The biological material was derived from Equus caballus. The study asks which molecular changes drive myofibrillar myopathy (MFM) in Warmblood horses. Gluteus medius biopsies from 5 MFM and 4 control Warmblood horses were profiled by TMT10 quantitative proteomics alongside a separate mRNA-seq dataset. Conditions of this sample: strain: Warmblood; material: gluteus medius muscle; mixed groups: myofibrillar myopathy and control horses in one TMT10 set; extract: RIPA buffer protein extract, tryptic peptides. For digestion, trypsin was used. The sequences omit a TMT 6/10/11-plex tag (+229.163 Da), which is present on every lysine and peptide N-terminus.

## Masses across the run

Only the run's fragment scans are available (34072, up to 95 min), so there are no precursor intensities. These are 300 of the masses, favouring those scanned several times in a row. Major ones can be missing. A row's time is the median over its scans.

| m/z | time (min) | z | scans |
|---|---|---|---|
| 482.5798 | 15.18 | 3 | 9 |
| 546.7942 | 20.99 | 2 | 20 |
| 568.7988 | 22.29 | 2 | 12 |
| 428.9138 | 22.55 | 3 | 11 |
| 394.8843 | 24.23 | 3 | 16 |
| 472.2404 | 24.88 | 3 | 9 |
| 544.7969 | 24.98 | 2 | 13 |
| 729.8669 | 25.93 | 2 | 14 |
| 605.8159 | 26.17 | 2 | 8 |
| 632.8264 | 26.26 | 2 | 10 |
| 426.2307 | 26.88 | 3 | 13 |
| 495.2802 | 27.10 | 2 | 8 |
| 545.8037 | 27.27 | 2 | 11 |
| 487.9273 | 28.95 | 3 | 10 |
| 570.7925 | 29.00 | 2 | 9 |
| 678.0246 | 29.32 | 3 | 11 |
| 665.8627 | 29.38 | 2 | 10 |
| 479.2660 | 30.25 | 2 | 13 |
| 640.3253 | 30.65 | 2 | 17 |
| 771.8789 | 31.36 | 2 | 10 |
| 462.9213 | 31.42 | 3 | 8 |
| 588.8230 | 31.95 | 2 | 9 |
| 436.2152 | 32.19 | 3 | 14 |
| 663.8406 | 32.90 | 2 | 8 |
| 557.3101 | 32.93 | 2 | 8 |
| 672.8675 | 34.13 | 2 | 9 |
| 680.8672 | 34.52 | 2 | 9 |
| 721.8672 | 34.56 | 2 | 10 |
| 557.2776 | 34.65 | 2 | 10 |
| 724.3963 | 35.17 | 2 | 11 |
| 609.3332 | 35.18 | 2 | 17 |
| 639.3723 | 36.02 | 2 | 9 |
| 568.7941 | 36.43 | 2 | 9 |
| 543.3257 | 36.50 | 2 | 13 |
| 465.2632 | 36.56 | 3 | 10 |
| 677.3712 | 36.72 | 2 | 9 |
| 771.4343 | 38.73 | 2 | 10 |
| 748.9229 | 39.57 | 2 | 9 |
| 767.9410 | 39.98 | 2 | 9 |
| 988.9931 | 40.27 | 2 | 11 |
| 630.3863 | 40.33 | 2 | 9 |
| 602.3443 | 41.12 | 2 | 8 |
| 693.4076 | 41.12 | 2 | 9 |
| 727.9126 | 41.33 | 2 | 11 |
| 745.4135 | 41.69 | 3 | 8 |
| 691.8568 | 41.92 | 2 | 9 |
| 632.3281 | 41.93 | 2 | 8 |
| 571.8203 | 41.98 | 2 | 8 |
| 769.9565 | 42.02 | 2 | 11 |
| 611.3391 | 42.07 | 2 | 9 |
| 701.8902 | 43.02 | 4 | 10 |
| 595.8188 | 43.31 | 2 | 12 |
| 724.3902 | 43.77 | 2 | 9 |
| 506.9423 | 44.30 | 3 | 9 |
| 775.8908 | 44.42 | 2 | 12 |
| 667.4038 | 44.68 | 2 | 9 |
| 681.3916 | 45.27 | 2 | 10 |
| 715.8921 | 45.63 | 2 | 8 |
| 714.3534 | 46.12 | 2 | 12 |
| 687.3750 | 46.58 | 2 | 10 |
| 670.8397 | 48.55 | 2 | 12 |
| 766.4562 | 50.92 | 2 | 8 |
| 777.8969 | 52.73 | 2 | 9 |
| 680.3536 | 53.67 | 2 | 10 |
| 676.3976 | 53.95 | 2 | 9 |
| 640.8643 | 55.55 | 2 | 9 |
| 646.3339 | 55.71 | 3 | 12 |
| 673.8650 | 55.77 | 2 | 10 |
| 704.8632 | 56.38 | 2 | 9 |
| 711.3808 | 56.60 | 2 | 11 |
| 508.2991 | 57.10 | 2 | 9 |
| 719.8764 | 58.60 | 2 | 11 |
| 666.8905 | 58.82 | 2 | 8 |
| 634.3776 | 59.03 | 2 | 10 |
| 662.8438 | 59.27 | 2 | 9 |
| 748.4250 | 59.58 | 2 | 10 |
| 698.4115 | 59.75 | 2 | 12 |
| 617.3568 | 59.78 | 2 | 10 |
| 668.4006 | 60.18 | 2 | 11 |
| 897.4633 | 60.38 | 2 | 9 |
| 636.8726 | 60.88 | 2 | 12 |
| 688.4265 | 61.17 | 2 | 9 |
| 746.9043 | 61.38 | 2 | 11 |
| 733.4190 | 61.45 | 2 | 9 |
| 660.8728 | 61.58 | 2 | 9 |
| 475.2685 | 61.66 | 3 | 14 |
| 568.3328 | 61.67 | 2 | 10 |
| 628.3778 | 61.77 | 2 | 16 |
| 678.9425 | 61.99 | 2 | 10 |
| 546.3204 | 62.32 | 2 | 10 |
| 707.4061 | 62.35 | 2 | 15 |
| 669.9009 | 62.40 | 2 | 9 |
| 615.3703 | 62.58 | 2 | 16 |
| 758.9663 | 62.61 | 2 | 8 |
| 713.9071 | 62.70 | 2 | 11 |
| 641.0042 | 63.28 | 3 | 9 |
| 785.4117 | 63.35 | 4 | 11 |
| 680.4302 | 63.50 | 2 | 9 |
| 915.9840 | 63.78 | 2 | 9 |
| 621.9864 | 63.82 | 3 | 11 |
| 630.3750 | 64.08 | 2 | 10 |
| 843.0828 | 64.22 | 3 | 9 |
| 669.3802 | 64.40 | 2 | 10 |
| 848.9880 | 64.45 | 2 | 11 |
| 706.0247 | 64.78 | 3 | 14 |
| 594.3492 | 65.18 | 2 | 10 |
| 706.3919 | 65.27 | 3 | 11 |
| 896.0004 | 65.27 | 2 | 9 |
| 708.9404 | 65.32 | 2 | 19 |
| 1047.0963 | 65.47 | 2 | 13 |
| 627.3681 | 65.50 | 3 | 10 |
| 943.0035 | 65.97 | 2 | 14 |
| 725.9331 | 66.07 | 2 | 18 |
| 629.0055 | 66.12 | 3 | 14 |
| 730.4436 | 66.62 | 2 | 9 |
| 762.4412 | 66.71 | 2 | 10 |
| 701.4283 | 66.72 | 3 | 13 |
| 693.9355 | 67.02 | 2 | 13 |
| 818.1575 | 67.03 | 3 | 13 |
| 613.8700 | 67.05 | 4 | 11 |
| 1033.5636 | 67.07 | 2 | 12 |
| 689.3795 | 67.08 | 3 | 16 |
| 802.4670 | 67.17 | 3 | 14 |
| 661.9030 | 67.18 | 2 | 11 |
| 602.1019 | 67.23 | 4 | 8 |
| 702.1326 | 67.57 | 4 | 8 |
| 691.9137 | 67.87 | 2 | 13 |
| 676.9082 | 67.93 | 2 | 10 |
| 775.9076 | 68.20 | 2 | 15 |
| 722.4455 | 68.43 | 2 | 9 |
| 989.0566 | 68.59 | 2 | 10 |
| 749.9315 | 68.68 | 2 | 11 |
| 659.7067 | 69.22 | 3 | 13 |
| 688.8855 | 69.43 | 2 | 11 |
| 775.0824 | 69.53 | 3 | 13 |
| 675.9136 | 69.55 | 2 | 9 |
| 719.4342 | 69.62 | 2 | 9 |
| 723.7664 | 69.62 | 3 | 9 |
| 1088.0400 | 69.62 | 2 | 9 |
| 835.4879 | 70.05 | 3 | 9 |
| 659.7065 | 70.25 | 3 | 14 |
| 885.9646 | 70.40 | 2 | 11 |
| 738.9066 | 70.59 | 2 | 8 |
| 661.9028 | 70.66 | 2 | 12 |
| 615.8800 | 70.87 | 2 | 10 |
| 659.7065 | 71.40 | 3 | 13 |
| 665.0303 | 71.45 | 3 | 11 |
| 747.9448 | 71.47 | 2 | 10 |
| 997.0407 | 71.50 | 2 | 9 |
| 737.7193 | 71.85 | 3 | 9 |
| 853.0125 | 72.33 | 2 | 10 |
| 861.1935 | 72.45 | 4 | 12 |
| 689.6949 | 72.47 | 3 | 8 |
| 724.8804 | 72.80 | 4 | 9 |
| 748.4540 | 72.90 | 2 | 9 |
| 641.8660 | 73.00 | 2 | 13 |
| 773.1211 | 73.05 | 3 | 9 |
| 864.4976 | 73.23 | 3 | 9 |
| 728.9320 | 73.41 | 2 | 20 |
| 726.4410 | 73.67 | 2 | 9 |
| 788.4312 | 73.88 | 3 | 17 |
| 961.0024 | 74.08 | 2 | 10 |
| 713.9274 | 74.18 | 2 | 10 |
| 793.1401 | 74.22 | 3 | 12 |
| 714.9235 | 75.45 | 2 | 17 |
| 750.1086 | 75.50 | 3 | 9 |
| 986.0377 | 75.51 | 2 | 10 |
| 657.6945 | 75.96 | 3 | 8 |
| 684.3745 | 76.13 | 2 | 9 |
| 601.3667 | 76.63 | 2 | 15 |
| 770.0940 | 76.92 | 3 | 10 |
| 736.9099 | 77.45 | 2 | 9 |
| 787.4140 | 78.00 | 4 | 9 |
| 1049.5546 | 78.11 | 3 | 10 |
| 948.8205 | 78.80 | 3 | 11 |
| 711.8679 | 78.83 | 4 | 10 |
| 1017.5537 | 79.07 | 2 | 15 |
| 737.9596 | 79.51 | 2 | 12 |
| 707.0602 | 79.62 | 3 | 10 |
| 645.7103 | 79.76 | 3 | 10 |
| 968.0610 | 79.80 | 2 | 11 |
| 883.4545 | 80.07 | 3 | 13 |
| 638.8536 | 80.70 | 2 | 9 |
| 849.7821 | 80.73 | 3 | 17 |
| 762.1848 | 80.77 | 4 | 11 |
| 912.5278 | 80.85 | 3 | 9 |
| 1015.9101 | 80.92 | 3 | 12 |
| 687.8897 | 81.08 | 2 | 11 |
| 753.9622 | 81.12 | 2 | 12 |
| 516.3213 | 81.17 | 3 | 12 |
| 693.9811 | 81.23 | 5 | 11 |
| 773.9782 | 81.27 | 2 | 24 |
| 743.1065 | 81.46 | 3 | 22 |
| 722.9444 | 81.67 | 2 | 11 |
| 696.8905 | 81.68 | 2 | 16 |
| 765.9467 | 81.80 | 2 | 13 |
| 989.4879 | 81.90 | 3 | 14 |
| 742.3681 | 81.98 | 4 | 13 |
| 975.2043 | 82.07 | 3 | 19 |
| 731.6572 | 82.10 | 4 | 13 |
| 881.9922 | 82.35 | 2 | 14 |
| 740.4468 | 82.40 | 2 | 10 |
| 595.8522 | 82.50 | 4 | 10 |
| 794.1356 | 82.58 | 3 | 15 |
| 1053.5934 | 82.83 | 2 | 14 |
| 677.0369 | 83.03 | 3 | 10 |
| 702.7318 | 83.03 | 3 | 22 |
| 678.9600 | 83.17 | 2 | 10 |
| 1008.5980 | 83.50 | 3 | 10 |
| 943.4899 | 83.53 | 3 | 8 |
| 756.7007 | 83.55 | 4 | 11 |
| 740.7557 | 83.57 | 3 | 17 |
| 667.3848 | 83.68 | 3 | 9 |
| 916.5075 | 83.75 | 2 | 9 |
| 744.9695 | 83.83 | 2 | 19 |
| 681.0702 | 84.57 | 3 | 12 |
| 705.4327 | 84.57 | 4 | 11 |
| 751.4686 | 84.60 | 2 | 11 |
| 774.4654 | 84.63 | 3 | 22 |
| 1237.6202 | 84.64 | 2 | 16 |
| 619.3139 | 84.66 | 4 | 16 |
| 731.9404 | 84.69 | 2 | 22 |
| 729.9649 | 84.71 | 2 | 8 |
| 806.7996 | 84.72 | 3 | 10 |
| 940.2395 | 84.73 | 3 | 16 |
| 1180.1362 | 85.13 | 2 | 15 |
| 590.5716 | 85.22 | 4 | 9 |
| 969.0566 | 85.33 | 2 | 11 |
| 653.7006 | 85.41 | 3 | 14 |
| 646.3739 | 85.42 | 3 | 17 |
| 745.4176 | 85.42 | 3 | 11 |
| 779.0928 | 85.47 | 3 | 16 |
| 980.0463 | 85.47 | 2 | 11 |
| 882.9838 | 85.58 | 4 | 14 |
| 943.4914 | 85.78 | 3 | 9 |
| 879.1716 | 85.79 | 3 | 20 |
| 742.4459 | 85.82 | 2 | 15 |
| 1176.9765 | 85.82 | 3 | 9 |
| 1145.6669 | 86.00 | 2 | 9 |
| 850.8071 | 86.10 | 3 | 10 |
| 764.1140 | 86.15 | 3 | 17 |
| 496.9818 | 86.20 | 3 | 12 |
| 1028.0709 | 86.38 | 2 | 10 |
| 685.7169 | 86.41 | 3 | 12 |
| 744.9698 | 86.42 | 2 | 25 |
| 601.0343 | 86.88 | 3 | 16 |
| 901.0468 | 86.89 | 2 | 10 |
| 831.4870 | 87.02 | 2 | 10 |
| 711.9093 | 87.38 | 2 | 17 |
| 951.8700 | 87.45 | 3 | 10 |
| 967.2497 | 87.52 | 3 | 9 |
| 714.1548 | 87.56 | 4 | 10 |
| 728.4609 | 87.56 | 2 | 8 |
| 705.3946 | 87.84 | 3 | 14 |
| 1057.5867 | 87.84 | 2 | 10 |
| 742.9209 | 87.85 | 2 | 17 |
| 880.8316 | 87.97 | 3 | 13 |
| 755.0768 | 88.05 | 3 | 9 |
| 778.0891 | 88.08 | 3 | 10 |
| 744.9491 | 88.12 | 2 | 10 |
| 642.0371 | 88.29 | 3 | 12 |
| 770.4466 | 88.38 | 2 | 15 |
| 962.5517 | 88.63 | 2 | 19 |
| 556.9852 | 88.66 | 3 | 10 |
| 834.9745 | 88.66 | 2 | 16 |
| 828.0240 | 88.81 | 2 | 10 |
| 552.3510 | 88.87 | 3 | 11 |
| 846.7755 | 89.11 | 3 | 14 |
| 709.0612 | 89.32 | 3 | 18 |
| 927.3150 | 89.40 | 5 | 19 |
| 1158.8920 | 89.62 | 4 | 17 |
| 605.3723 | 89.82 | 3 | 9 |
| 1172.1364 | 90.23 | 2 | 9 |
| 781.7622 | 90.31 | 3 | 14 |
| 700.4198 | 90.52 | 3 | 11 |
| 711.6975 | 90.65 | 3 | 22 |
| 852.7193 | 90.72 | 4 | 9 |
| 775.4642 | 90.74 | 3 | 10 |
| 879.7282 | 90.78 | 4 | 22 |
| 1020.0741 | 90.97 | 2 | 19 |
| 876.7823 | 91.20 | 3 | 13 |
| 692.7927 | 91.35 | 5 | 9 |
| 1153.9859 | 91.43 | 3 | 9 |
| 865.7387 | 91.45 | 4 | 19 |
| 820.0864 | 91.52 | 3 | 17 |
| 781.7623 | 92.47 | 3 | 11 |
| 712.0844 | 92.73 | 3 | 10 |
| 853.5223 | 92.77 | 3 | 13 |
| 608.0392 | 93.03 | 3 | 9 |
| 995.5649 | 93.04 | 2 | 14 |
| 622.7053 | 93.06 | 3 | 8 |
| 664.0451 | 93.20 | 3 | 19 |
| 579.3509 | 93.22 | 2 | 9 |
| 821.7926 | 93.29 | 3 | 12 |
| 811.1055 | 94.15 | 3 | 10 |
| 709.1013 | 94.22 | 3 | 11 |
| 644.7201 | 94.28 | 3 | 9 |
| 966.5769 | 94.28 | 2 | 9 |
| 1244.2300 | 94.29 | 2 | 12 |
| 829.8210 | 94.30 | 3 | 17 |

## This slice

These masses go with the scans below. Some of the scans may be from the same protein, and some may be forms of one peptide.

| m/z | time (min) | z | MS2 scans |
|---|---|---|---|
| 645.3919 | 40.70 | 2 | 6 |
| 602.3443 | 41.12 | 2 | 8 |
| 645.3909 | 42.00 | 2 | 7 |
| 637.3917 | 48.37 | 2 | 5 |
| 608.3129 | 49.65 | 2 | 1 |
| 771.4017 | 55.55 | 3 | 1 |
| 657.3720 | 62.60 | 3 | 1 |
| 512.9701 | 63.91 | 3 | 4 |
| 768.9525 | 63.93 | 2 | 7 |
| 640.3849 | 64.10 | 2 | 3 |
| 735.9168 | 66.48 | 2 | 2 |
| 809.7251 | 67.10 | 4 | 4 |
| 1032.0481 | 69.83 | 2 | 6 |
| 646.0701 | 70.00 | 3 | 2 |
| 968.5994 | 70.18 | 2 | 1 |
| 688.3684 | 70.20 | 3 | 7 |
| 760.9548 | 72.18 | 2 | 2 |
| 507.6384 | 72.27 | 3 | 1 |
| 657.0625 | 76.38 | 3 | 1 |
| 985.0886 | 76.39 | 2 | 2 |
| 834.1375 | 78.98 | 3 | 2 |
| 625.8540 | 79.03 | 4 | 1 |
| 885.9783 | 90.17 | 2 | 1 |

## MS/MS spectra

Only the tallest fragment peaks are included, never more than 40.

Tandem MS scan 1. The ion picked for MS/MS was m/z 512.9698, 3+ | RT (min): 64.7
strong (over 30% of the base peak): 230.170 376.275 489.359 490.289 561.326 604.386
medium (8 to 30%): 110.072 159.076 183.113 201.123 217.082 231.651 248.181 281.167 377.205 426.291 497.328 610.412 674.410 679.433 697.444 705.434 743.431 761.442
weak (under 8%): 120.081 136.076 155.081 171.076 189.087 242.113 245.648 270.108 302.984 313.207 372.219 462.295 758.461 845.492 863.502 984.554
Shortlist:
* M(+15.99)IALSATDLK (near certain, 99%)
Protein: Myomesin-1 (MYOM1, A0A9L0SLX0)
Peak labels: 376.275 is y1 | 489.359 is y2 | 561.326 is b3 | 490.289 is b2 | 604.386 is y3 | 230.170 is cleaved tag | 497.328 is b3-64 | 674.410 is b4 | 377.205 is b1 | 705.434 is y4 | 610.412 is b4-64 | 761.442 is b5 | 697.444 is b5-64 | 743.431 is b5-18 | 426.291 is b2-64 | 217.082 is TD internal | 159.076 is SA internal | 201.123 is LS internal | 183.113 is LS-18 internal | 462.295 is a2 | 863.502 is y6 | 845.492 is y6-18 | 189.087 is TD-28 internal | 984.554 is b8-64 | 758.461 is y5-18

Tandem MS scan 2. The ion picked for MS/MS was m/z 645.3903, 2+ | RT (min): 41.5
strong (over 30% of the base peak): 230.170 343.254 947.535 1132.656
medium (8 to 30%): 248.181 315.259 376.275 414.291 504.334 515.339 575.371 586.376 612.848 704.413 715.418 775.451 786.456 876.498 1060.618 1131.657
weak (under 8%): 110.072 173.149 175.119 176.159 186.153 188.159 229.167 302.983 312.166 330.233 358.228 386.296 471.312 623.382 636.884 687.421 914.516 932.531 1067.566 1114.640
Shortlist:
* IATAEAQK (near certain, 99%)
Protein: Myomesin-1 (MYOM1, A0A9L0SLX0)
Peak labels: 230.170 is cleaved tag | 947.535 is y7 | 343.254 is b1 | 315.259 is a1 | 376.275 is y1 | 715.418 is b5 | 414.291 is b2 | 575.371 is y3 | 876.498 is y6 | 515.339 is b3 | 775.451 is y5 | 586.376 is b4 | 504.334 is y2 | 786.456 is b6 | 704.413 is y4 | 914.516 is b7 | 636.884 is p-17^2 | 687.421 is a5 | 386.296 is a2

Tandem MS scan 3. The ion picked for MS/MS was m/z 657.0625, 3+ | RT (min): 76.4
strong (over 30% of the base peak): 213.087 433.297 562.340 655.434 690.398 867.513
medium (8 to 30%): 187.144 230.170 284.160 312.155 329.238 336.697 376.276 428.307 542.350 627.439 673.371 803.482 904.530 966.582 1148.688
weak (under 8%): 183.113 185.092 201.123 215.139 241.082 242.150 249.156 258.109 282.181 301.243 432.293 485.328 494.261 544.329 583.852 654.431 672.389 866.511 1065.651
Shortlist:
* VVGGLPDVVTIQEGK (near certain, 99%)
Protein: Myomesin-1 (MYOM1, A0A9L0SLX0)
Peak labels: 655.434 is b5 | 867.513 is b7 | 433.297 is y2 | 213.087 is PD internal | 690.398 is y4 | 562.340 is y3 | 542.350 is b4 | 966.582 is b8 | 230.170 is cleaved tag | 627.439 is a5 | 673.371 is y4-17 | 904.530 is y6 | 803.482 is y5 | 376.276 is y1 | 187.144 is TI-28 internal | 312.155 is PDV internal | 336.697 is y4-18^2 | 1148.688 is b10-18 | 329.238 is b1 | 428.307 is b2 | 1065.651 is b9 | 672.389 is y4-18 | 201.123 is VT internal | 544.329 is y3-18 | 183.113 is VT-18 internal | 485.328 is b3 | 215.139 is TI internal | 258.109 is QE internal | 301.243 is a1 | 242.150 is IQ internal | 185.092 is PD-28 internal

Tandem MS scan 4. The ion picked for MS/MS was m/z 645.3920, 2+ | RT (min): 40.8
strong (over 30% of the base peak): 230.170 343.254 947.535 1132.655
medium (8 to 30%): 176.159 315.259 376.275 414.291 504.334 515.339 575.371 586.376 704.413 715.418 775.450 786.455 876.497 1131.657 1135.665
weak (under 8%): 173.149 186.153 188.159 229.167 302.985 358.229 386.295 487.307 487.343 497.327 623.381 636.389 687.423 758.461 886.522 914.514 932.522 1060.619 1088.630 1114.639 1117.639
Same precursor as scan 2. The peaks in common include scan 2's b7, y1, y2, y3, y4, y5, y6 and y7.
Shortlist:
* IATAEAQK (near certain, 99%)
Protein: Myomesin-1 (MYOM1, A0A9L0SLX0)
Peak labels: 230.170 is cleaved tag | 343.254 is b1 | 947.535 is y7 | 315.259 is a1 | 376.275 is y1 | 715.418 is b5 | 575.371 is y3 | 414.291 is b2 | 775.450 is y5 | 876.497 is y6 | 504.334 is y2 | 515.339 is b3 | 704.413 is y4 | 786.455 is b6 | 586.376 is b4 | 914.514 is b7 | 636.389 is p-18^2 | 687.423 is a5 | 886.522 is a7 | 487.343 is a3 | 758.461 is a6 | 487.307 is y2-17 | 497.327 is b3-18 | 386.295 is a2

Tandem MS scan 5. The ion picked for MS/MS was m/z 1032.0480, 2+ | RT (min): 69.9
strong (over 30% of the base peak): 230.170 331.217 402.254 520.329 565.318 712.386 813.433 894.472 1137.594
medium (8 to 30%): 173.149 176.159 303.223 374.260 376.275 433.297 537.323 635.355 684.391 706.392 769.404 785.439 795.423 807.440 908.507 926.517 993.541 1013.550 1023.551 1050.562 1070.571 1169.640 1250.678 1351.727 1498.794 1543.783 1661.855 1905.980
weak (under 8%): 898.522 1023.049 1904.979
Shortlist:
* TAYFTISGVSTADSGK (near certain, 99%)
Protein: Myomesin-1 (MYOM1, A0A9L0SLX0)
Peak labels: 230.170 is cleaved tag | 520.329 is y3 | 565.318 is b3 | 402.254 is b2 | 813.433 is b5 | 1137.594 is y10 | 712.386 is b4 | 331.217 is b1 | 894.472 is y7 | 1050.562 is y9 | 433.297 is y2 | 926.517 is b6 | 537.323 is a3 | 376.275 is y1 | 1351.727 is y12 | 635.355 is y4 | 1250.678 is y11 | 1013.550 is b7 | 374.260 is a2 | 706.392 is y5 | 684.391 is a4 | 807.440 is y6 | 1070.571 is b8 | 1169.640 is b9 | 303.223 is a1 | 795.423 is b5-18 | 1498.794 is y13 | 1023.551 is p-17^2 | 908.507 is b6-18 | 1543.783 is b13 | 993.541 is y8 | 785.439 is a5 | 1661.855 is y14 | 1023.049 is p-18^2 | 898.522 is a6

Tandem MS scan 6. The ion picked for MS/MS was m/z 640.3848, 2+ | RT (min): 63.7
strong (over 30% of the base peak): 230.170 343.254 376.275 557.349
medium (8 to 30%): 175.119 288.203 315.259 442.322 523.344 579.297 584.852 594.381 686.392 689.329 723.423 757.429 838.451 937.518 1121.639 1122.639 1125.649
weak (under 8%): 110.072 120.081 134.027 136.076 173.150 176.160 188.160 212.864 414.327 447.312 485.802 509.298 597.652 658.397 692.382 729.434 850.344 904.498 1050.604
Shortlist:
* LVDEAFK (near certain, 99%)
Protein: Myomesin-1 (MYOM1, A0A9L0SLX0)
Peak labels: 230.170 is cleaved tag | 557.349 is b3 | 376.275 is y1 | 343.254 is b1 | 723.423 is y4 | 315.259 is a1 | 937.518 is y6 | 686.392 is b4 | 523.344 is y2 | 757.429 is b5 | 838.451 is y5 | 442.322 is b2 | 594.381 is y3 | 904.498 is b6 | 120.081 is immonium F | 658.397 is a4 | 414.327 is a2 | 729.434 is a5

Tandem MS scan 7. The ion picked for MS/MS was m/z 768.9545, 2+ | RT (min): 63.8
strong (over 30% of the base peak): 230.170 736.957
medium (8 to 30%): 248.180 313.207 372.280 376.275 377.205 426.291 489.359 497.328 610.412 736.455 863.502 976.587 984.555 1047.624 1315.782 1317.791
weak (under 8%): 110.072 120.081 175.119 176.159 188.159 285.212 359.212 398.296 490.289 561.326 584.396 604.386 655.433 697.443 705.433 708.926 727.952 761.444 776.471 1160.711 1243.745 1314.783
Same neutral mass as scan 1, in a different charge state. Shared peaks include that scan's b2, b3, b5, y1, y2, y3, y4 and y6.
Shortlist:
* M(+15.99)IALSATDLK (near certain, 99%)
Protein: Myomesin-1 (MYOM1, A0A9L0SLX0)
Peak labels: 736.957 is p-64^2 | 230.170 is cleaved tag | 489.359 is y2 | 376.275 is y1 | 984.555 is b8-64 | 497.328 is b3-64 | 863.502 is y6 | 1047.624 is y8 | 610.412 is b4-64 | 976.587 is y7 | 377.205 is b1 | 426.291 is b2-64 | 776.471 is y5 | 697.443 is b5-64 | 705.433 is y4 | 604.386 is y3 | 1160.711 is y9 | 561.326 is b3 | 761.444 is b5 | 490.289 is b2

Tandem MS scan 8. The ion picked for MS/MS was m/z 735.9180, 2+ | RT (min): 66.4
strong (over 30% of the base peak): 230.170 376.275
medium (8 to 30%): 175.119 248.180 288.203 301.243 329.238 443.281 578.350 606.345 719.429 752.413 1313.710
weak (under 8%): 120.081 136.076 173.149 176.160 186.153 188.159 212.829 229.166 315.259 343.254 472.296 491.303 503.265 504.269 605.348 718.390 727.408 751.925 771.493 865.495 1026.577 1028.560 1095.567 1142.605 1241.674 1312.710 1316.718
Shortlist:
* VNYIFNDK (near certain, 99%)
Protein: Myomesin-1 (MYOM1, A0A9L0SLX0)
Peak labels: 230.170 is cleaved tag | 376.275 is y1 | 606.345 is b3 | 301.243 is a1 | 443.281 is b2 | 752.413 is y4 | 329.238 is b1 | 578.350 is a3 | 719.429 is b4 | 1095.567 is b7 | 120.081 is immonium F | 1142.605 is y7 | 605.348 is y3 | 865.495 is y5 | 491.303 is y2 | 727.408 is p-17^2 | 136.076 is immonium Y | 1028.560 is y6

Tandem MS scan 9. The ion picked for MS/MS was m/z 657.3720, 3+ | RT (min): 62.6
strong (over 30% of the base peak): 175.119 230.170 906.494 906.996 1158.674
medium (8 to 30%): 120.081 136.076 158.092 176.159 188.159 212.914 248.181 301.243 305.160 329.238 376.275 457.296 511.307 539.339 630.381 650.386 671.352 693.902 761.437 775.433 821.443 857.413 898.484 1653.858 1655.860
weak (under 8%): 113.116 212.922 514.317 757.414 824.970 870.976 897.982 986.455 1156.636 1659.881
Shortlist:
* VQGLKEGESYVFR (near certain, 99%)
Protein: Myomesin-1 (MYOM1, A0A9L0SLX0)
Peak labels: 230.170 is cleaved tag | 175.119 is y1 | 329.238 is b1 | 693.902 is b9^2 | 120.081 is immonium F | 301.243 is a1 | 775.433 is b10^2 | 136.076 is immonium Y | 821.443 is y12^2 | 857.413 is y7 | 305.160 is y2-17 | 650.386 is b8^2 | 671.352 is y5 | 457.296 is b2 | 158.092 is y1-17 | 514.317 is b3 | 986.455 is y8 | 824.970 is b11^2 | 757.414 is y11^2

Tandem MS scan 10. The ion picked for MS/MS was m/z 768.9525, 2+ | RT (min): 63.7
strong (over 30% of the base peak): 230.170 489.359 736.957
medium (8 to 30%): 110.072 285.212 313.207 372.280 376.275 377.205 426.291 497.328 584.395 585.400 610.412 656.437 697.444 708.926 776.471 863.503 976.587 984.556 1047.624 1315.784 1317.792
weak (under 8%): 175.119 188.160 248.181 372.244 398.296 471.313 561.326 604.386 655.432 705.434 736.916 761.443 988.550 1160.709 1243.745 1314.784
Same neutral mass as scan 1, at another charge. Shared peaks include that scan's b1, b3, b5, y1, y2, y3, y4 and y6.
Shortlist:
* M(+15.99)IALSATDLK (near certain, 99%)
Protein: Myomesin-1 (MYOM1, A0A9L0SLX0)
Peak labels: 736.957 is p-64^2 | 230.170 is cleaved tag | 489.359 is y2 | 376.275 is y1 | 497.328 is b3-64 | 863.503 is y6 | 984.556 is b8-64 | 610.412 is b4-64 | 426.291 is b2-64 | 1047.624 is y8 | 377.205 is b1 | 776.471 is y5 | 697.444 is b5-64 | 976.587 is y7 | 705.434 is y4 | 604.386 is y3 | 1160.709 is y9 | 561.326 is b3 | 761.443 is b5

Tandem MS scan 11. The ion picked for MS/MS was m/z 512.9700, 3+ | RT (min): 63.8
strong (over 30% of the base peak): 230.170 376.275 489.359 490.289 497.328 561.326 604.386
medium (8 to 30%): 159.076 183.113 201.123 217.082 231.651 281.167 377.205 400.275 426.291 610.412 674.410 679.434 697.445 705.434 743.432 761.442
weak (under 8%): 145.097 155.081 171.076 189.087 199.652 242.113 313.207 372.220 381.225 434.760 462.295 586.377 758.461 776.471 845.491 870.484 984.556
Same precursor as scan 1. Shared peaks include scan 1's b2, b3, b4, b5, y1, y2, y3 and y4.
Shortlist:
* M(+15.99)IALSATDLK (near certain, 99%)
Protein: Myomesin-1 (MYOM1, A0A9L0SLX0)
Peak labels: 376.275 is y1 | 489.359 is y2 | 561.326 is b3 | 490.289 is b2 | 604.386 is y3 | 230.170 is cleaved tag | 497.328 is b3-64 | 674.410 is b4 | 377.205 is b1 | 705.434 is y4 | 610.412 is b4-64 | 743.432 is b5-18 | 761.442 is b5 | 697.445 is b5-64 | 426.291 is b2-64 | 201.123 is LS internal | 217.082 is TD internal | 159.076 is SA internal | 183.113 is LS-18 internal | 462.295 is a2 | 845.491 is y6-18 | 189.087 is TD-28 internal | 586.377 is y3-18 | 758.461 is y5-18 | 776.471 is y5 | 984.556 is b8-64

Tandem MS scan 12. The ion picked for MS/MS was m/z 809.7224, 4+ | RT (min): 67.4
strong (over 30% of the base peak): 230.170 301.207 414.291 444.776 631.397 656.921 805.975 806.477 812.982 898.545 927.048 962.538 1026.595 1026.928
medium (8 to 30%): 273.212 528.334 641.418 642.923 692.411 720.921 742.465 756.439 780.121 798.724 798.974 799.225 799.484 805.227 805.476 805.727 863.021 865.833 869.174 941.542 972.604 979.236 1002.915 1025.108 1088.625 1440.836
Shortlist:
* AINLTGVGKPSDLAGPVVAETRPGTK (near certain, 99%)
Protein: Myomesin-1 (MYOM1, A0A9L0SLX0)
Peak labels: 230.170 is cleaved tag | 656.921 is b9^2 | 962.538 is y17^2 | 444.776 is y6^2 | 631.397 is y4 | 806.477 is b12^2 | 812.982 is y14^2 | 301.207 is b1 | 927.048 is b15^2 | 805.975 is p-17^4 iso2 | 414.291 is b2 | 720.921 is y12^2 | 805.727 is p-17^4 iso1 | 528.334 is b3 | 799.484 is b6 | 805.476 is p-17^4 | 641.418 is b4 | 780.121 is y19^3 | 756.439 is y13^2 | 941.542 is y24^3 | 1440.836 is y12 | 865.833 is y22^3 | 273.212 is a1 | 692.411 is y11^2 | 805.227 is p-18^4 | 863.021 is b13^2 | 1025.108 is b17^2 | 742.465 is b5 | 869.174 is b22^3 | 1088.625 is y8 | 979.236 is y25^3

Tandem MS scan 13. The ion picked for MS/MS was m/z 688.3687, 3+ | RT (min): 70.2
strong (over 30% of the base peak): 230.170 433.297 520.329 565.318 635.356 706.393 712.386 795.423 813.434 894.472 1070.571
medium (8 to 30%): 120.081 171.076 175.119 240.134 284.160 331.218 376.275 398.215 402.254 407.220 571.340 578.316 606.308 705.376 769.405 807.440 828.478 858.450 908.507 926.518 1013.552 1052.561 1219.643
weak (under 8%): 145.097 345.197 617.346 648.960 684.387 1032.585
The same neutral mass as scan 5, in a different charge state and at about the same time. Shared peaks include scan 5's b8, y1, y2, y3, y4, y5, y6 and y7.
Shortlist:
* TAYFTISGVSTADSGK (near certain, 99%)
Protein: Myomesin-1 (MYOM1, A0A9L0SLX0)
Peak labels: 813.434 is b5 | 635.356 is y4 | 520.329 is y3 | 230.170 is cleaved tag | 712.386 is b4 | 565.318 is b3 | 795.423 is b5-18 | 433.297 is y2 | 706.393 is y5 | 894.472 is y7 | 1070.571 is b8 | 120.081 is immonium F | 376.275 is y1 | 807.440 is y6 | 402.254 is b2 | 926.518 is b6 | 1052.561 is b8-18 | 1013.552 is b7 | 908.507 is b6-18 | 331.218 is b1 | 617.346 is y4-18 | 684.387 is a4

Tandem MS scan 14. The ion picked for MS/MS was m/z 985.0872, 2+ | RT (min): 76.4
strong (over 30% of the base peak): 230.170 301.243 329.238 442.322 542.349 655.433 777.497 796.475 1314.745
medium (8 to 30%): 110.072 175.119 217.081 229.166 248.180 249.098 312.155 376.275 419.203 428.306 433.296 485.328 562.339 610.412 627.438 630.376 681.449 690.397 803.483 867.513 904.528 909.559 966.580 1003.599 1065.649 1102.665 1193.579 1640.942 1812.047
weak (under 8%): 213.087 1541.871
The same neutral mass as scan 3, at another charge and at about the same time. Shared peaks include scan 3's b8, b9, y1, y2, y3, y4, y5 and y6.
Shortlist:
* VVGGLPDVVTIQEGK (near certain, 99%)
Protein: Myomesin-1 (MYOM1, A0A9L0SLX0)
Peak labels: 230.170 is cleaved tag | 329.238 is b1 | 655.433 is b5 | 542.349 is b4 | 1314.745 is y10 | 301.243 is a1 | 627.438 is a5 | 376.275 is y1 | 433.296 is y2 | 428.306 is b2 | 690.397 is y4 | 867.513 is b7 | 904.528 is y6 | 562.339 is y3 | 1102.665 is y8 | 1003.599 is y7 | 485.328 is b3 | 1065.649 is b9 | 966.580 is b8 | 803.483 is y5 | 1640.942 is y14 | 312.155 is PDV internal | 1541.871 is y13 | 213.087 is PD internal

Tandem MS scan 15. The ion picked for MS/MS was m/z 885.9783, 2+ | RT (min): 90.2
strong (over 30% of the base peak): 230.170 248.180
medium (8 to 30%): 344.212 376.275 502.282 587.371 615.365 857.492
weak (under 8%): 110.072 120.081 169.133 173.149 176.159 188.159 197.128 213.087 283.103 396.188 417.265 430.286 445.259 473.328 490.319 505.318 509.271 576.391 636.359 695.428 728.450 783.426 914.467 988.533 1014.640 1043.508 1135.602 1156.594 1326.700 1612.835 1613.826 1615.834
Shortlist:
* NTGIIEMFMEK (near certain, 99%)
Protein: Myomesin-1 (MYOM1, A0A9L0SLX0)
Peak labels: 230.170 is cleaved tag | 376.275 is y1 | 615.365 is b4 | 857.492 is b6 | 502.282 is b3 | 344.212 is b1 | 587.371 is a4 | 505.318 is y2 | 120.081 is immonium F | 988.533 is b7 | 783.426 is y4 | 728.450 is b5 | 1043.508 is y6 | 1156.594 is y7 | 636.359 is y3 | 445.259 is b2 | 914.467 is y5 | 417.265 is a2 | 1135.602 is b8 | 1326.700 is y9

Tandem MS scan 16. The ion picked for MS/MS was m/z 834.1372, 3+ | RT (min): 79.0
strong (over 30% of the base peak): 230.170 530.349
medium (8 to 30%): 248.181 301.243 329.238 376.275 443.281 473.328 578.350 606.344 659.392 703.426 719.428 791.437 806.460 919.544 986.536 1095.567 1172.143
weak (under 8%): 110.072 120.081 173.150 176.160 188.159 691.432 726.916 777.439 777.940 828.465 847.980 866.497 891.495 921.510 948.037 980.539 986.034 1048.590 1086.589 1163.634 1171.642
Against scan 8, this peptide measures about 1029.57 Da heavier. The peaks in common include that scan's b1, b2, b3, b4, b7 and y1.
Shortlist:
* VNYIFNDKEIFEGPK (near certain, 99%)
Protein: Myomesin-1 (MYOM1, A0A9L0SLX0)
Peak labels: 230.170 is cleaved tag | 530.349 is y3 | 703.426 is y8^2 | 329.238 is b1 | 606.344 is b3 | 301.243 is a1 | 473.328 is y2 | 443.281 is b2 | 806.460 is y5 | 791.437 is b9^2 | 376.275 is y1 | 1095.567 is b7 | 719.428 is b4 | 659.392 is y4 | 578.350 is a3 | 986.536 is b12^2 iso1 | 919.544 is y6 | 828.465 is p-17^3 | 847.980 is b10^2 | 1086.589 is y14^2 | 866.497 is b5 | 986.034 is b12^2 | 891.495 is y11^2 | 1048.590 is y7 | 726.916 is b8^2 | 921.510 is b11^2 | 120.081 is immonium F | 948.037 is y12^2 | 691.432 is a4 | 980.539 is b6

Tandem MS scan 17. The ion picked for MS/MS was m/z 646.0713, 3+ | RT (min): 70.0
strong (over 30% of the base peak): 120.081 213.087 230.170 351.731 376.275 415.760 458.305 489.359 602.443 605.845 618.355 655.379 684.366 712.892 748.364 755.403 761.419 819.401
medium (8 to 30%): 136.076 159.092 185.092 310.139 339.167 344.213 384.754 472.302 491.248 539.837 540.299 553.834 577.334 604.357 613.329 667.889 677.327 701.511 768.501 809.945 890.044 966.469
Shortlist:
* KDAGIYEVILK (near certain, 99%)
Protein: Myomesin-1 (MYOM1, A0A9L0SLX0)
Peak labels: 618.355 is b7^2 | 230.170 is cleaved tag | 376.275 is y1 | 489.359 is y2 | 415.760 is b4^2 | 351.731 is b2^2 | 602.443 is y3 | 472.302 is b5^2 | 553.834 is b6^2 | 667.889 is b8^2 | 701.511 is y4 | 136.076 is immonium Y

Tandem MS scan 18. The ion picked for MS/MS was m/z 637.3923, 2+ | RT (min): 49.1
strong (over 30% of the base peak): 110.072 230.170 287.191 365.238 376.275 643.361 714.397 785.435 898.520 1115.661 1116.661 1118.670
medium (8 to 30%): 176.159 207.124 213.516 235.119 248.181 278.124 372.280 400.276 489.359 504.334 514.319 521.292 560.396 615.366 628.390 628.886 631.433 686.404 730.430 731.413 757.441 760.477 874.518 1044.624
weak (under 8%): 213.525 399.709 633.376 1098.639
Shortlist:
* GLNEAAIK (near certain, 99%)
Protein: Myomesin-1 (MYOM1, A0A9L0SLX0)
Peak labels: 230.170 is cleaved tag | 376.275 is y1 | 785.435 is b6 | 714.397 is b5 | 643.361 is b4 | 287.191 is b1 | 898.520 is b7 | 631.433 is y4 | 560.396 is y3 | 489.359 is y2 | 372.280 is a2 | 400.276 is b2 | 615.366 is a4 | 514.319 is b3 | 874.518 is y6 | 628.886 is p-17^2 | 686.404 is a5 | 757.441 is a6 | 760.477 is y5 | 628.390 is p-18^2

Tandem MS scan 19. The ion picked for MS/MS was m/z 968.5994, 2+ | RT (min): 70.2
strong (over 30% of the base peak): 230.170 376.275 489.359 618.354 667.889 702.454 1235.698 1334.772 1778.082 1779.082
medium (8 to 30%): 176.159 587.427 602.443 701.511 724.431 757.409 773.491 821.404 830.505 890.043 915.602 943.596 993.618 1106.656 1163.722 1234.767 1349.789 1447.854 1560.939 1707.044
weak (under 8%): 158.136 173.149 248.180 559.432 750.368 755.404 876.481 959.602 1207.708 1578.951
The same neutral mass as scan 17, in a different charge state and at about the same time. Recurring here: scan 17's b7^2, b8^2, y1, y2, y3 and y4.
Shortlist:
* KDAGIYEVILK (near certain, 99%)
Protein: Myomesin-1 (MYOM1, A0A9L0SLX0)
Peak labels: 230.170 is cleaved tag | 376.275 is y1 | 702.454 is b2 | 489.359 is y2 | 618.354 is b7^2 | 1235.698 is b7 | 667.889 is b8^2 | 1334.772 is b8 | 1447.854 is b9 | 602.443 is y3 | 587.427 is b1 | 1560.939 is b10 | 1234.767 is y9 | 943.596 is b5 | 701.511 is y4 | 993.618 is y6 | 915.602 is a5 | 724.431 is b9^2 | 1106.656 is b6 | 830.505 is b4 | 1349.789 is y10 | 773.491 is b3 | 1163.722 is y8 | 959.602 is p-18^2 | 559.432 is a1 | 1207.708 is a7

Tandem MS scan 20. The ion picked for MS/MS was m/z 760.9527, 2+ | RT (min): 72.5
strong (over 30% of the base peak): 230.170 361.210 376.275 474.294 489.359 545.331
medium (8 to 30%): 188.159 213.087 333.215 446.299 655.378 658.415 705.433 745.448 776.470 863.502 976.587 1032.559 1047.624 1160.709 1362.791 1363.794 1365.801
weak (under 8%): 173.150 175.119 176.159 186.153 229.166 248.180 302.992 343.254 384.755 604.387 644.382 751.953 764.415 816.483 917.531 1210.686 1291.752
Against scan 1, the neutral mass is about 16.00 Da lighter. The peaks in common include that scan's y1, y2, y3, y4 and y6. Moved by the same mass: that scan's b1 to 361.210, b2 to 474.294, b3 to 545.331, b4 to 658.415, b5 to 745.448.
Shortlist:
* MIALSATDLK (near certain, 99%)
Protein: Myomesin-1 (MYOM1, A0A9L0SLX0)
Peak labels: 230.170 is cleaved tag | 361.210 is b1 | 489.359 is y2 | 545.331 is b3 | 474.294 is b2 | 376.275 is y1 | 658.415 is b4 | 333.215 is a1 | 863.502 is y6 | 1032.559 is b8 | 1047.624 is y8 | 745.448 is b5 | 976.587 is y7 | 446.299 is a2 | 1160.709 is y9 | 705.433 is y4 | 776.470 is y5 | 604.387 is y3 | 816.483 is b6 | 917.531 is b7 | 751.953 is p-18^2

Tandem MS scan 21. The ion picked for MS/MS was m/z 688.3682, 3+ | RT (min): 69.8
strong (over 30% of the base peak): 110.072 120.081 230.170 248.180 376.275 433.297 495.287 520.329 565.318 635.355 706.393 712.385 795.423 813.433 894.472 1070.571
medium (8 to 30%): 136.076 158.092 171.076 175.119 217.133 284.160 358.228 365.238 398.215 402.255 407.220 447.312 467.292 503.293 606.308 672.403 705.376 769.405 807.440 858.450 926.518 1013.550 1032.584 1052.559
The same neutral mass as scan 5, in a different charge state and at about the same time. Recurring here: that scan's b8, y1, y2, y3, y4, y5, y6 and y7.
Shortlist:
* TAYFTISGVSTADSGK (near certain, 99%)
Protein: Myomesin-1 (MYOM1, A0A9L0SLX0)
Peak labels: 813.433 is b5 | 230.170 is cleaved tag | 520.329 is y3 | 635.355 is y4 | 712.385 is b4 | 565.318 is b3 | 795.423 is b5-18 | 433.297 is y2 | 376.275 is y1 | 706.393 is y5 | 894.472 is y7 | 120.081 is immonium F | 1070.571 is b8 | 402.255 is b2 | 807.440 is y6 | 1013.550 is b7 | 1052.559 is b8-18 | 926.518 is b6 | 136.076 is immonium Y

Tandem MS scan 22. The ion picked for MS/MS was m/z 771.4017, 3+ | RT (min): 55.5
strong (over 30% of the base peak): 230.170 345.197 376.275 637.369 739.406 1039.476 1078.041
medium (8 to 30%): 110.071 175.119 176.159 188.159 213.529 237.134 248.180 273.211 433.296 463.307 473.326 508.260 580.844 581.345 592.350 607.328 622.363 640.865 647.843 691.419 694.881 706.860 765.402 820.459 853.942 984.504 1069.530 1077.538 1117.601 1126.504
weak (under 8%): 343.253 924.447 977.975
Shortlist:
* DYVSTEDSPRLEVESK (near certain, 99%)
Protein: Myomesin-1 (MYOM1, A0A9L0SLX0)
Peak labels: 230.170 is cleaved tag | 637.369 is y9^2 | 1039.476 is b7 | 376.275 is y1 | 345.197 is b1 | 508.260 is b2 | 463.307 is y2 | 607.328 is b3 | 691.419 is y4 | 592.350 is y3 | 694.881 is y10^2 | 984.504 is y15^2 | 1126.504 is b8 | 820.459 is y5 | 765.402 is p-18^3 | 924.447 is b6

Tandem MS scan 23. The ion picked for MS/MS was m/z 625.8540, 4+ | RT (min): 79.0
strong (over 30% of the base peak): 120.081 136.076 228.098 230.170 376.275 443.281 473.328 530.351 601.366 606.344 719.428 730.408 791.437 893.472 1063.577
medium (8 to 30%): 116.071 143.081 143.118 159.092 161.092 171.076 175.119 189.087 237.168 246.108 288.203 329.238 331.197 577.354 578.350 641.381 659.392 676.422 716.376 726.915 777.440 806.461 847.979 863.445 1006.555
Same neutral mass as scan 16, at another charge and at about the same time. The peaks in common include scan 16's b8^2, b9^2, b10^2, y1, y2, y3, y4 and y5.
Shortlist:
* VNYIFNDKEIFEGPK (near certain, 99%)
Protein: Myomesin-1 (MYOM1, A0A9L0SLX0)
Peak labels: 606.344 is b3 | 120.081 is immonium F | 530.351 is y3 | 791.437 is b9^2 | 230.170 is cleaved tag | 473.328 is y2 | 376.275 is y1 | 443.281 is b2 | 136.076 is immonium Y | 719.428 is b4 | 237.168 is y2^2 | 578.350 is a3 | 659.392 is y4 | 806.461 is y5 | 847.979 is b10^2 | 716.376 is NDKE internal | 726.915 is b8^2 | 329.238 is b1 | 641.381 is y4-18

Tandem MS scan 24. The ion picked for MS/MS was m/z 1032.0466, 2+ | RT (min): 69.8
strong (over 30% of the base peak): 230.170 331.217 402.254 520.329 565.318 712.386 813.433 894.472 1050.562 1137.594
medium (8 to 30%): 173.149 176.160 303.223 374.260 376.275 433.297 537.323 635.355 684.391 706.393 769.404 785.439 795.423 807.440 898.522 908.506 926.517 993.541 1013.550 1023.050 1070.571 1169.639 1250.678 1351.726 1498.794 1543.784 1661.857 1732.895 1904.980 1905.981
The same precursor as scan 5 and at about the same time. Recurring here: scan 5's y7, y8, y9, y10, y11, y12, y13 and y14.
Shortlist:
* TAYFTISGVSTADSGK (near certain, 99%)
Protein: Myomesin-1 (MYOM1, A0A9L0SLX0)
Peak labels: 230.170 is cleaved tag | 520.329 is y3 | 565.318 is b3 | 402.254 is b2 | 813.433 is b5 | 1137.594 is y10 | 712.386 is b4 | 894.472 is y7 | 331.217 is b1 | 1050.562 is y9 | 926.517 is b6 | 1351.726 is y12 | 433.297 is y2 | 635.355 is y4 | 376.275 is y1 | 537.323 is a3 | 1498.794 is y13 | 1250.678 is y11 | 1013.550 is b7 | 1169.639 is b9 | 684.391 is a4 | 1070.571 is b8 | 807.440 is y6 | 706.393 is y5 | 374.260 is a2 | 1543.784 is b13 | 1023.050 is p-18^2 | 795.423 is b5-18 | 303.223 is a1 | 908.506 is b6-18 | 1661.857 is y14 | 785.439 is a5 | 1732.895 is y15 | 993.541 is y8 | 898.522 is a6

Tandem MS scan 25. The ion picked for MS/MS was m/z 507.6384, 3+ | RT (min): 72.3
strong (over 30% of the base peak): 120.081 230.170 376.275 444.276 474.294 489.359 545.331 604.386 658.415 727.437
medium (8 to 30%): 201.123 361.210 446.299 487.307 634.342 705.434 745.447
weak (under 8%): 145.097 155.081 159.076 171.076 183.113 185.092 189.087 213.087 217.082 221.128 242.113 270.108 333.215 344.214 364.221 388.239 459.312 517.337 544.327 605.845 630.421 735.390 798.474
Same neutral mass as scan 20, in a different charge state and at about the same time. The peaks in common include that scan's b2, b3, b4, b5, y1, y2, y3 and y4.
Shortlist:
* MIALSATDLK (near certain, 99%)
Protein: Myomesin-1 (MYOM1, A0A9L0SLX0)
Peak labels: 545.331 is b3 | 376.275 is y1 | 489.359 is y2 | 474.294 is b2 | 658.415 is b4 | 230.170 is cleaved tag | 604.386 is y3 | 727.437 is b5-18 | 361.210 is b1 | 745.447 is b5 | 705.434 is y4 | 201.123 is LS internal | 446.299 is a2 | 217.082 is TD internal | 333.215 is a1 | 517.337 is a3 | 159.076 is SA internal | 183.113 is LS-18 internal | 189.087 is TD-28 internal | 630.421 is a4 | 798.474 is b6-18 | 344.214 is y4-18^2

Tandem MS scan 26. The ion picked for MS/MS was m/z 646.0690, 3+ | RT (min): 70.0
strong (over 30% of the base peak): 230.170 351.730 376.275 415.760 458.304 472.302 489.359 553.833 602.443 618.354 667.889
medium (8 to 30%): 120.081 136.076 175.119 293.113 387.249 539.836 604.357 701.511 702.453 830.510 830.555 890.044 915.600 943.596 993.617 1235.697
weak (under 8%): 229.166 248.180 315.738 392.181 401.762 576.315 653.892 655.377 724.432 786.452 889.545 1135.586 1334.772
The same neutral mass as scan 19, at another charge and at about the same time. The peaks in common include that scan's b8, b8^2, b9^2, y1, y2, y3, y4 and y6.
Shortlist:
* KDAGIYEVILK (near certain, 99%)
Protein: Myomesin-1 (MYOM1, A0A9L0SLX0)
Peak labels: 618.354 is b7^2 | 489.359 is y2 | 376.275 is y1 | 230.170 is cleaved tag | 415.760 is b4^2 | 602.443 is y3 | 351.730 is b2^2 | 553.833 is b6^2 | 472.302 is b5^2 | 667.889 is b8^2 | 701.511 is y4 | 136.076 is immonium Y | 1235.697 is b7 | 830.510 is b4 | 293.113 is YE internal | 993.617 is y6 | 830.555 is y5 | 943.596 is b5 | 915.600 is a5 | 387.249 is b3^2 | 702.453 is b2 | 1334.772 is b8 | 724.432 is b9^2 | 392.181 is YEV internal

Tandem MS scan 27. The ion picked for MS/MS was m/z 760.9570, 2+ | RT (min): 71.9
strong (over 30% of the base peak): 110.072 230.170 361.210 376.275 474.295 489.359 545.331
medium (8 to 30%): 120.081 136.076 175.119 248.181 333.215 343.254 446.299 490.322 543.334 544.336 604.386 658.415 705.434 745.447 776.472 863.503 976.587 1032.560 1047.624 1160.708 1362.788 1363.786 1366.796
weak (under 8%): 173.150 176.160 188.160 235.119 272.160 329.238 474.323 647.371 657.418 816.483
The same neutral mass as scan 25, at another charge and at about the same time. Shared peaks include that scan's b2, b3, b4, b5, y1, y2, y3 and y4.
Shortlist:
* MIALSATDLK (near certain, 99%)
Protein: Myomesin-1 (MYOM1, A0A9L0SLX0)
Peak labels: 230.170 is cleaved tag | 361.210 is b1 | 489.359 is y2 | 545.331 is b3 | 376.275 is y1 | 474.295 is b2 | 863.503 is y6 | 1032.560 is b8 | 658.415 is b4 | 333.215 is a1 | 1047.624 is y8 | 745.447 is b5 | 976.587 is y7 | 1160.708 is y9 | 705.434 is y4 | 776.472 is y5 | 446.299 is a2 | 604.386 is y3 | 272.160 is ALS internal | 816.483 is b6

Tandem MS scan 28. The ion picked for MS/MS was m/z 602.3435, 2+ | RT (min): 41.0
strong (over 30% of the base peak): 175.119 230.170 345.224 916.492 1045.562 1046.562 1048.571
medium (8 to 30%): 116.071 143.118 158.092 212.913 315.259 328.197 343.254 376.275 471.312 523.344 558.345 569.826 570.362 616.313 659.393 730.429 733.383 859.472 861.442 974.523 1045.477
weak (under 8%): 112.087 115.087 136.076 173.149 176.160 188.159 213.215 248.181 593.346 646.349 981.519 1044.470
Shortlist:
* IQSTAEGIR (near certain, 99%)
Protein: Myomesin-1 (MYOM1, A0A9L0SLX0)
Peak labels: 230.170 is cleaved tag | 175.119 is y1 | 345.224 is y3 | 916.492 is b7 | 861.442 is y8 | 315.259 is a1 | 343.254 is b1 | 158.092 is y1-17 | 859.472 is b6 | 730.429 is b5 | 659.393 is b4 | 471.312 is b2 | 733.383 is y7 | 558.345 is b3 | 328.197 is y3-17 | 593.346 is p-18^2 | 112.087 is immonium R-17 | 646.349 is y6

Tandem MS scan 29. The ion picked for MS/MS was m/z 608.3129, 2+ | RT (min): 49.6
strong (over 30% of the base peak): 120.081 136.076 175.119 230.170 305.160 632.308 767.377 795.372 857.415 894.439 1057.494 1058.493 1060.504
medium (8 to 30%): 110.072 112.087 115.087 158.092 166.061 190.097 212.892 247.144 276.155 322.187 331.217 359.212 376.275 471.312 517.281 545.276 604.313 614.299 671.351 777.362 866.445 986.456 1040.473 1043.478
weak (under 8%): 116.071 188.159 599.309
Against scan 9, the neutral mass is about 754.48 Da lighter. Shared peaks include that scan's y1, y5 and y7.
Shortlist:
* EGESYVFR (near certain, 99%)
Protein: Myomesin-1 (MYOM1, A0A9L0SLX0)
Peak labels: 175.119 is y1 | 795.372 is b5 | 632.308 is b4 | 120.081 is immonium F | 230.170 is cleaved tag | 136.076 is immonium Y | 767.377 is a5 | 894.439 is b6 | 857.415 is y7 | 305.160 is y2-17 | 671.351 is y5 | 545.276 is b3 | 158.092 is y1-17 | 359.212 is b1 | 322.187 is y2 | 866.445 is a6 | 614.299 is b4-18 | 331.217 is a1 | 777.362 is b5-18 | 604.313 is a4 | 112.087 is immonium R-17 | 517.281 is a3 | 247.144 is VF internal | 599.309 is p-18^2

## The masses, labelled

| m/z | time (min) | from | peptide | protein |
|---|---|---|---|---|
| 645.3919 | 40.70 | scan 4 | IATAEAQK | MYOM1 |
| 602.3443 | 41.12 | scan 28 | IQSTAEGIR | MYOM1 |
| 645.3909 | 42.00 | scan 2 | IATAEAQK | MYOM1 |
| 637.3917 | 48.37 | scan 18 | GLNEAAIK | MYOM1 |
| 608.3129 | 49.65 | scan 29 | EGESYVFR | MYOM1 |
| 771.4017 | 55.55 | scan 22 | DYVSTEDSPRLEVESK | MYOM1 |
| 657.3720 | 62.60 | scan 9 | VQGLKEGESYVFR | MYOM1 |
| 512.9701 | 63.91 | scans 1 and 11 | M(+15.99)IALSATDLK | MYOM1 |
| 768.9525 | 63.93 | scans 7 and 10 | M(+15.99)IALSATDLK | MYOM1 |
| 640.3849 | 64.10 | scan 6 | LVDEAFK | MYOM1 |
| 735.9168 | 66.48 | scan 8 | VNYIFNDK | MYOM1 |
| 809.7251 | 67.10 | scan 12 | AINLTGVGKPSDLAGPVVAETRPGTK | MYOM1 |
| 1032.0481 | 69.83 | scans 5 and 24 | TAYFTISGVSTADSGK | MYOM1 |
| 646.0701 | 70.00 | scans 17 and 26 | KDAGIYEVILK | MYOM1 |
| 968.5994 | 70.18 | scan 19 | KDAGIYEVILK | MYOM1 |
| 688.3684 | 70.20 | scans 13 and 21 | TAYFTISGVSTADSGK | MYOM1 |
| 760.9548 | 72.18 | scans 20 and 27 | MIALSATDLK | MYOM1 |
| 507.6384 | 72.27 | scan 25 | MIALSATDLK | MYOM1 |
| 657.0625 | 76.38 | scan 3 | VVGGLPDVVTIQEGK | MYOM1 |
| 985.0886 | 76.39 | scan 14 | VVGGLPDVVTIQEGK | MYOM1 |
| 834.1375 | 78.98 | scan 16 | VNYIFNDKEIFEGPK | MYOM1 |
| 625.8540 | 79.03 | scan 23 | VNYIFNDKEIFEGPK | MYOM1 |
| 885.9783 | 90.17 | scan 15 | NTGIIEMFMEK | MYOM1 |

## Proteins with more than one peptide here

- Scans 1, 2, 3, 4, 5, 6, 7, 8, 9, 10, 11, 12, 13, 14, 15, 16, 17, 18, 19, 20, 21, 22, 23, 24, 25, 26, 27, 28 and 29: 15 peptides of Myomesin-1 (MYOM1, A0A9L0SLX0). These scans cover residues 1098-1105, 1111-1123, 1126-1151, 1183-1198, 1284-1298, 1306-1316, 1430-1440, 1452-1458, 1467-1485, 1583-1597, 1637-1652 and 1681-1688 of its 1693 residues.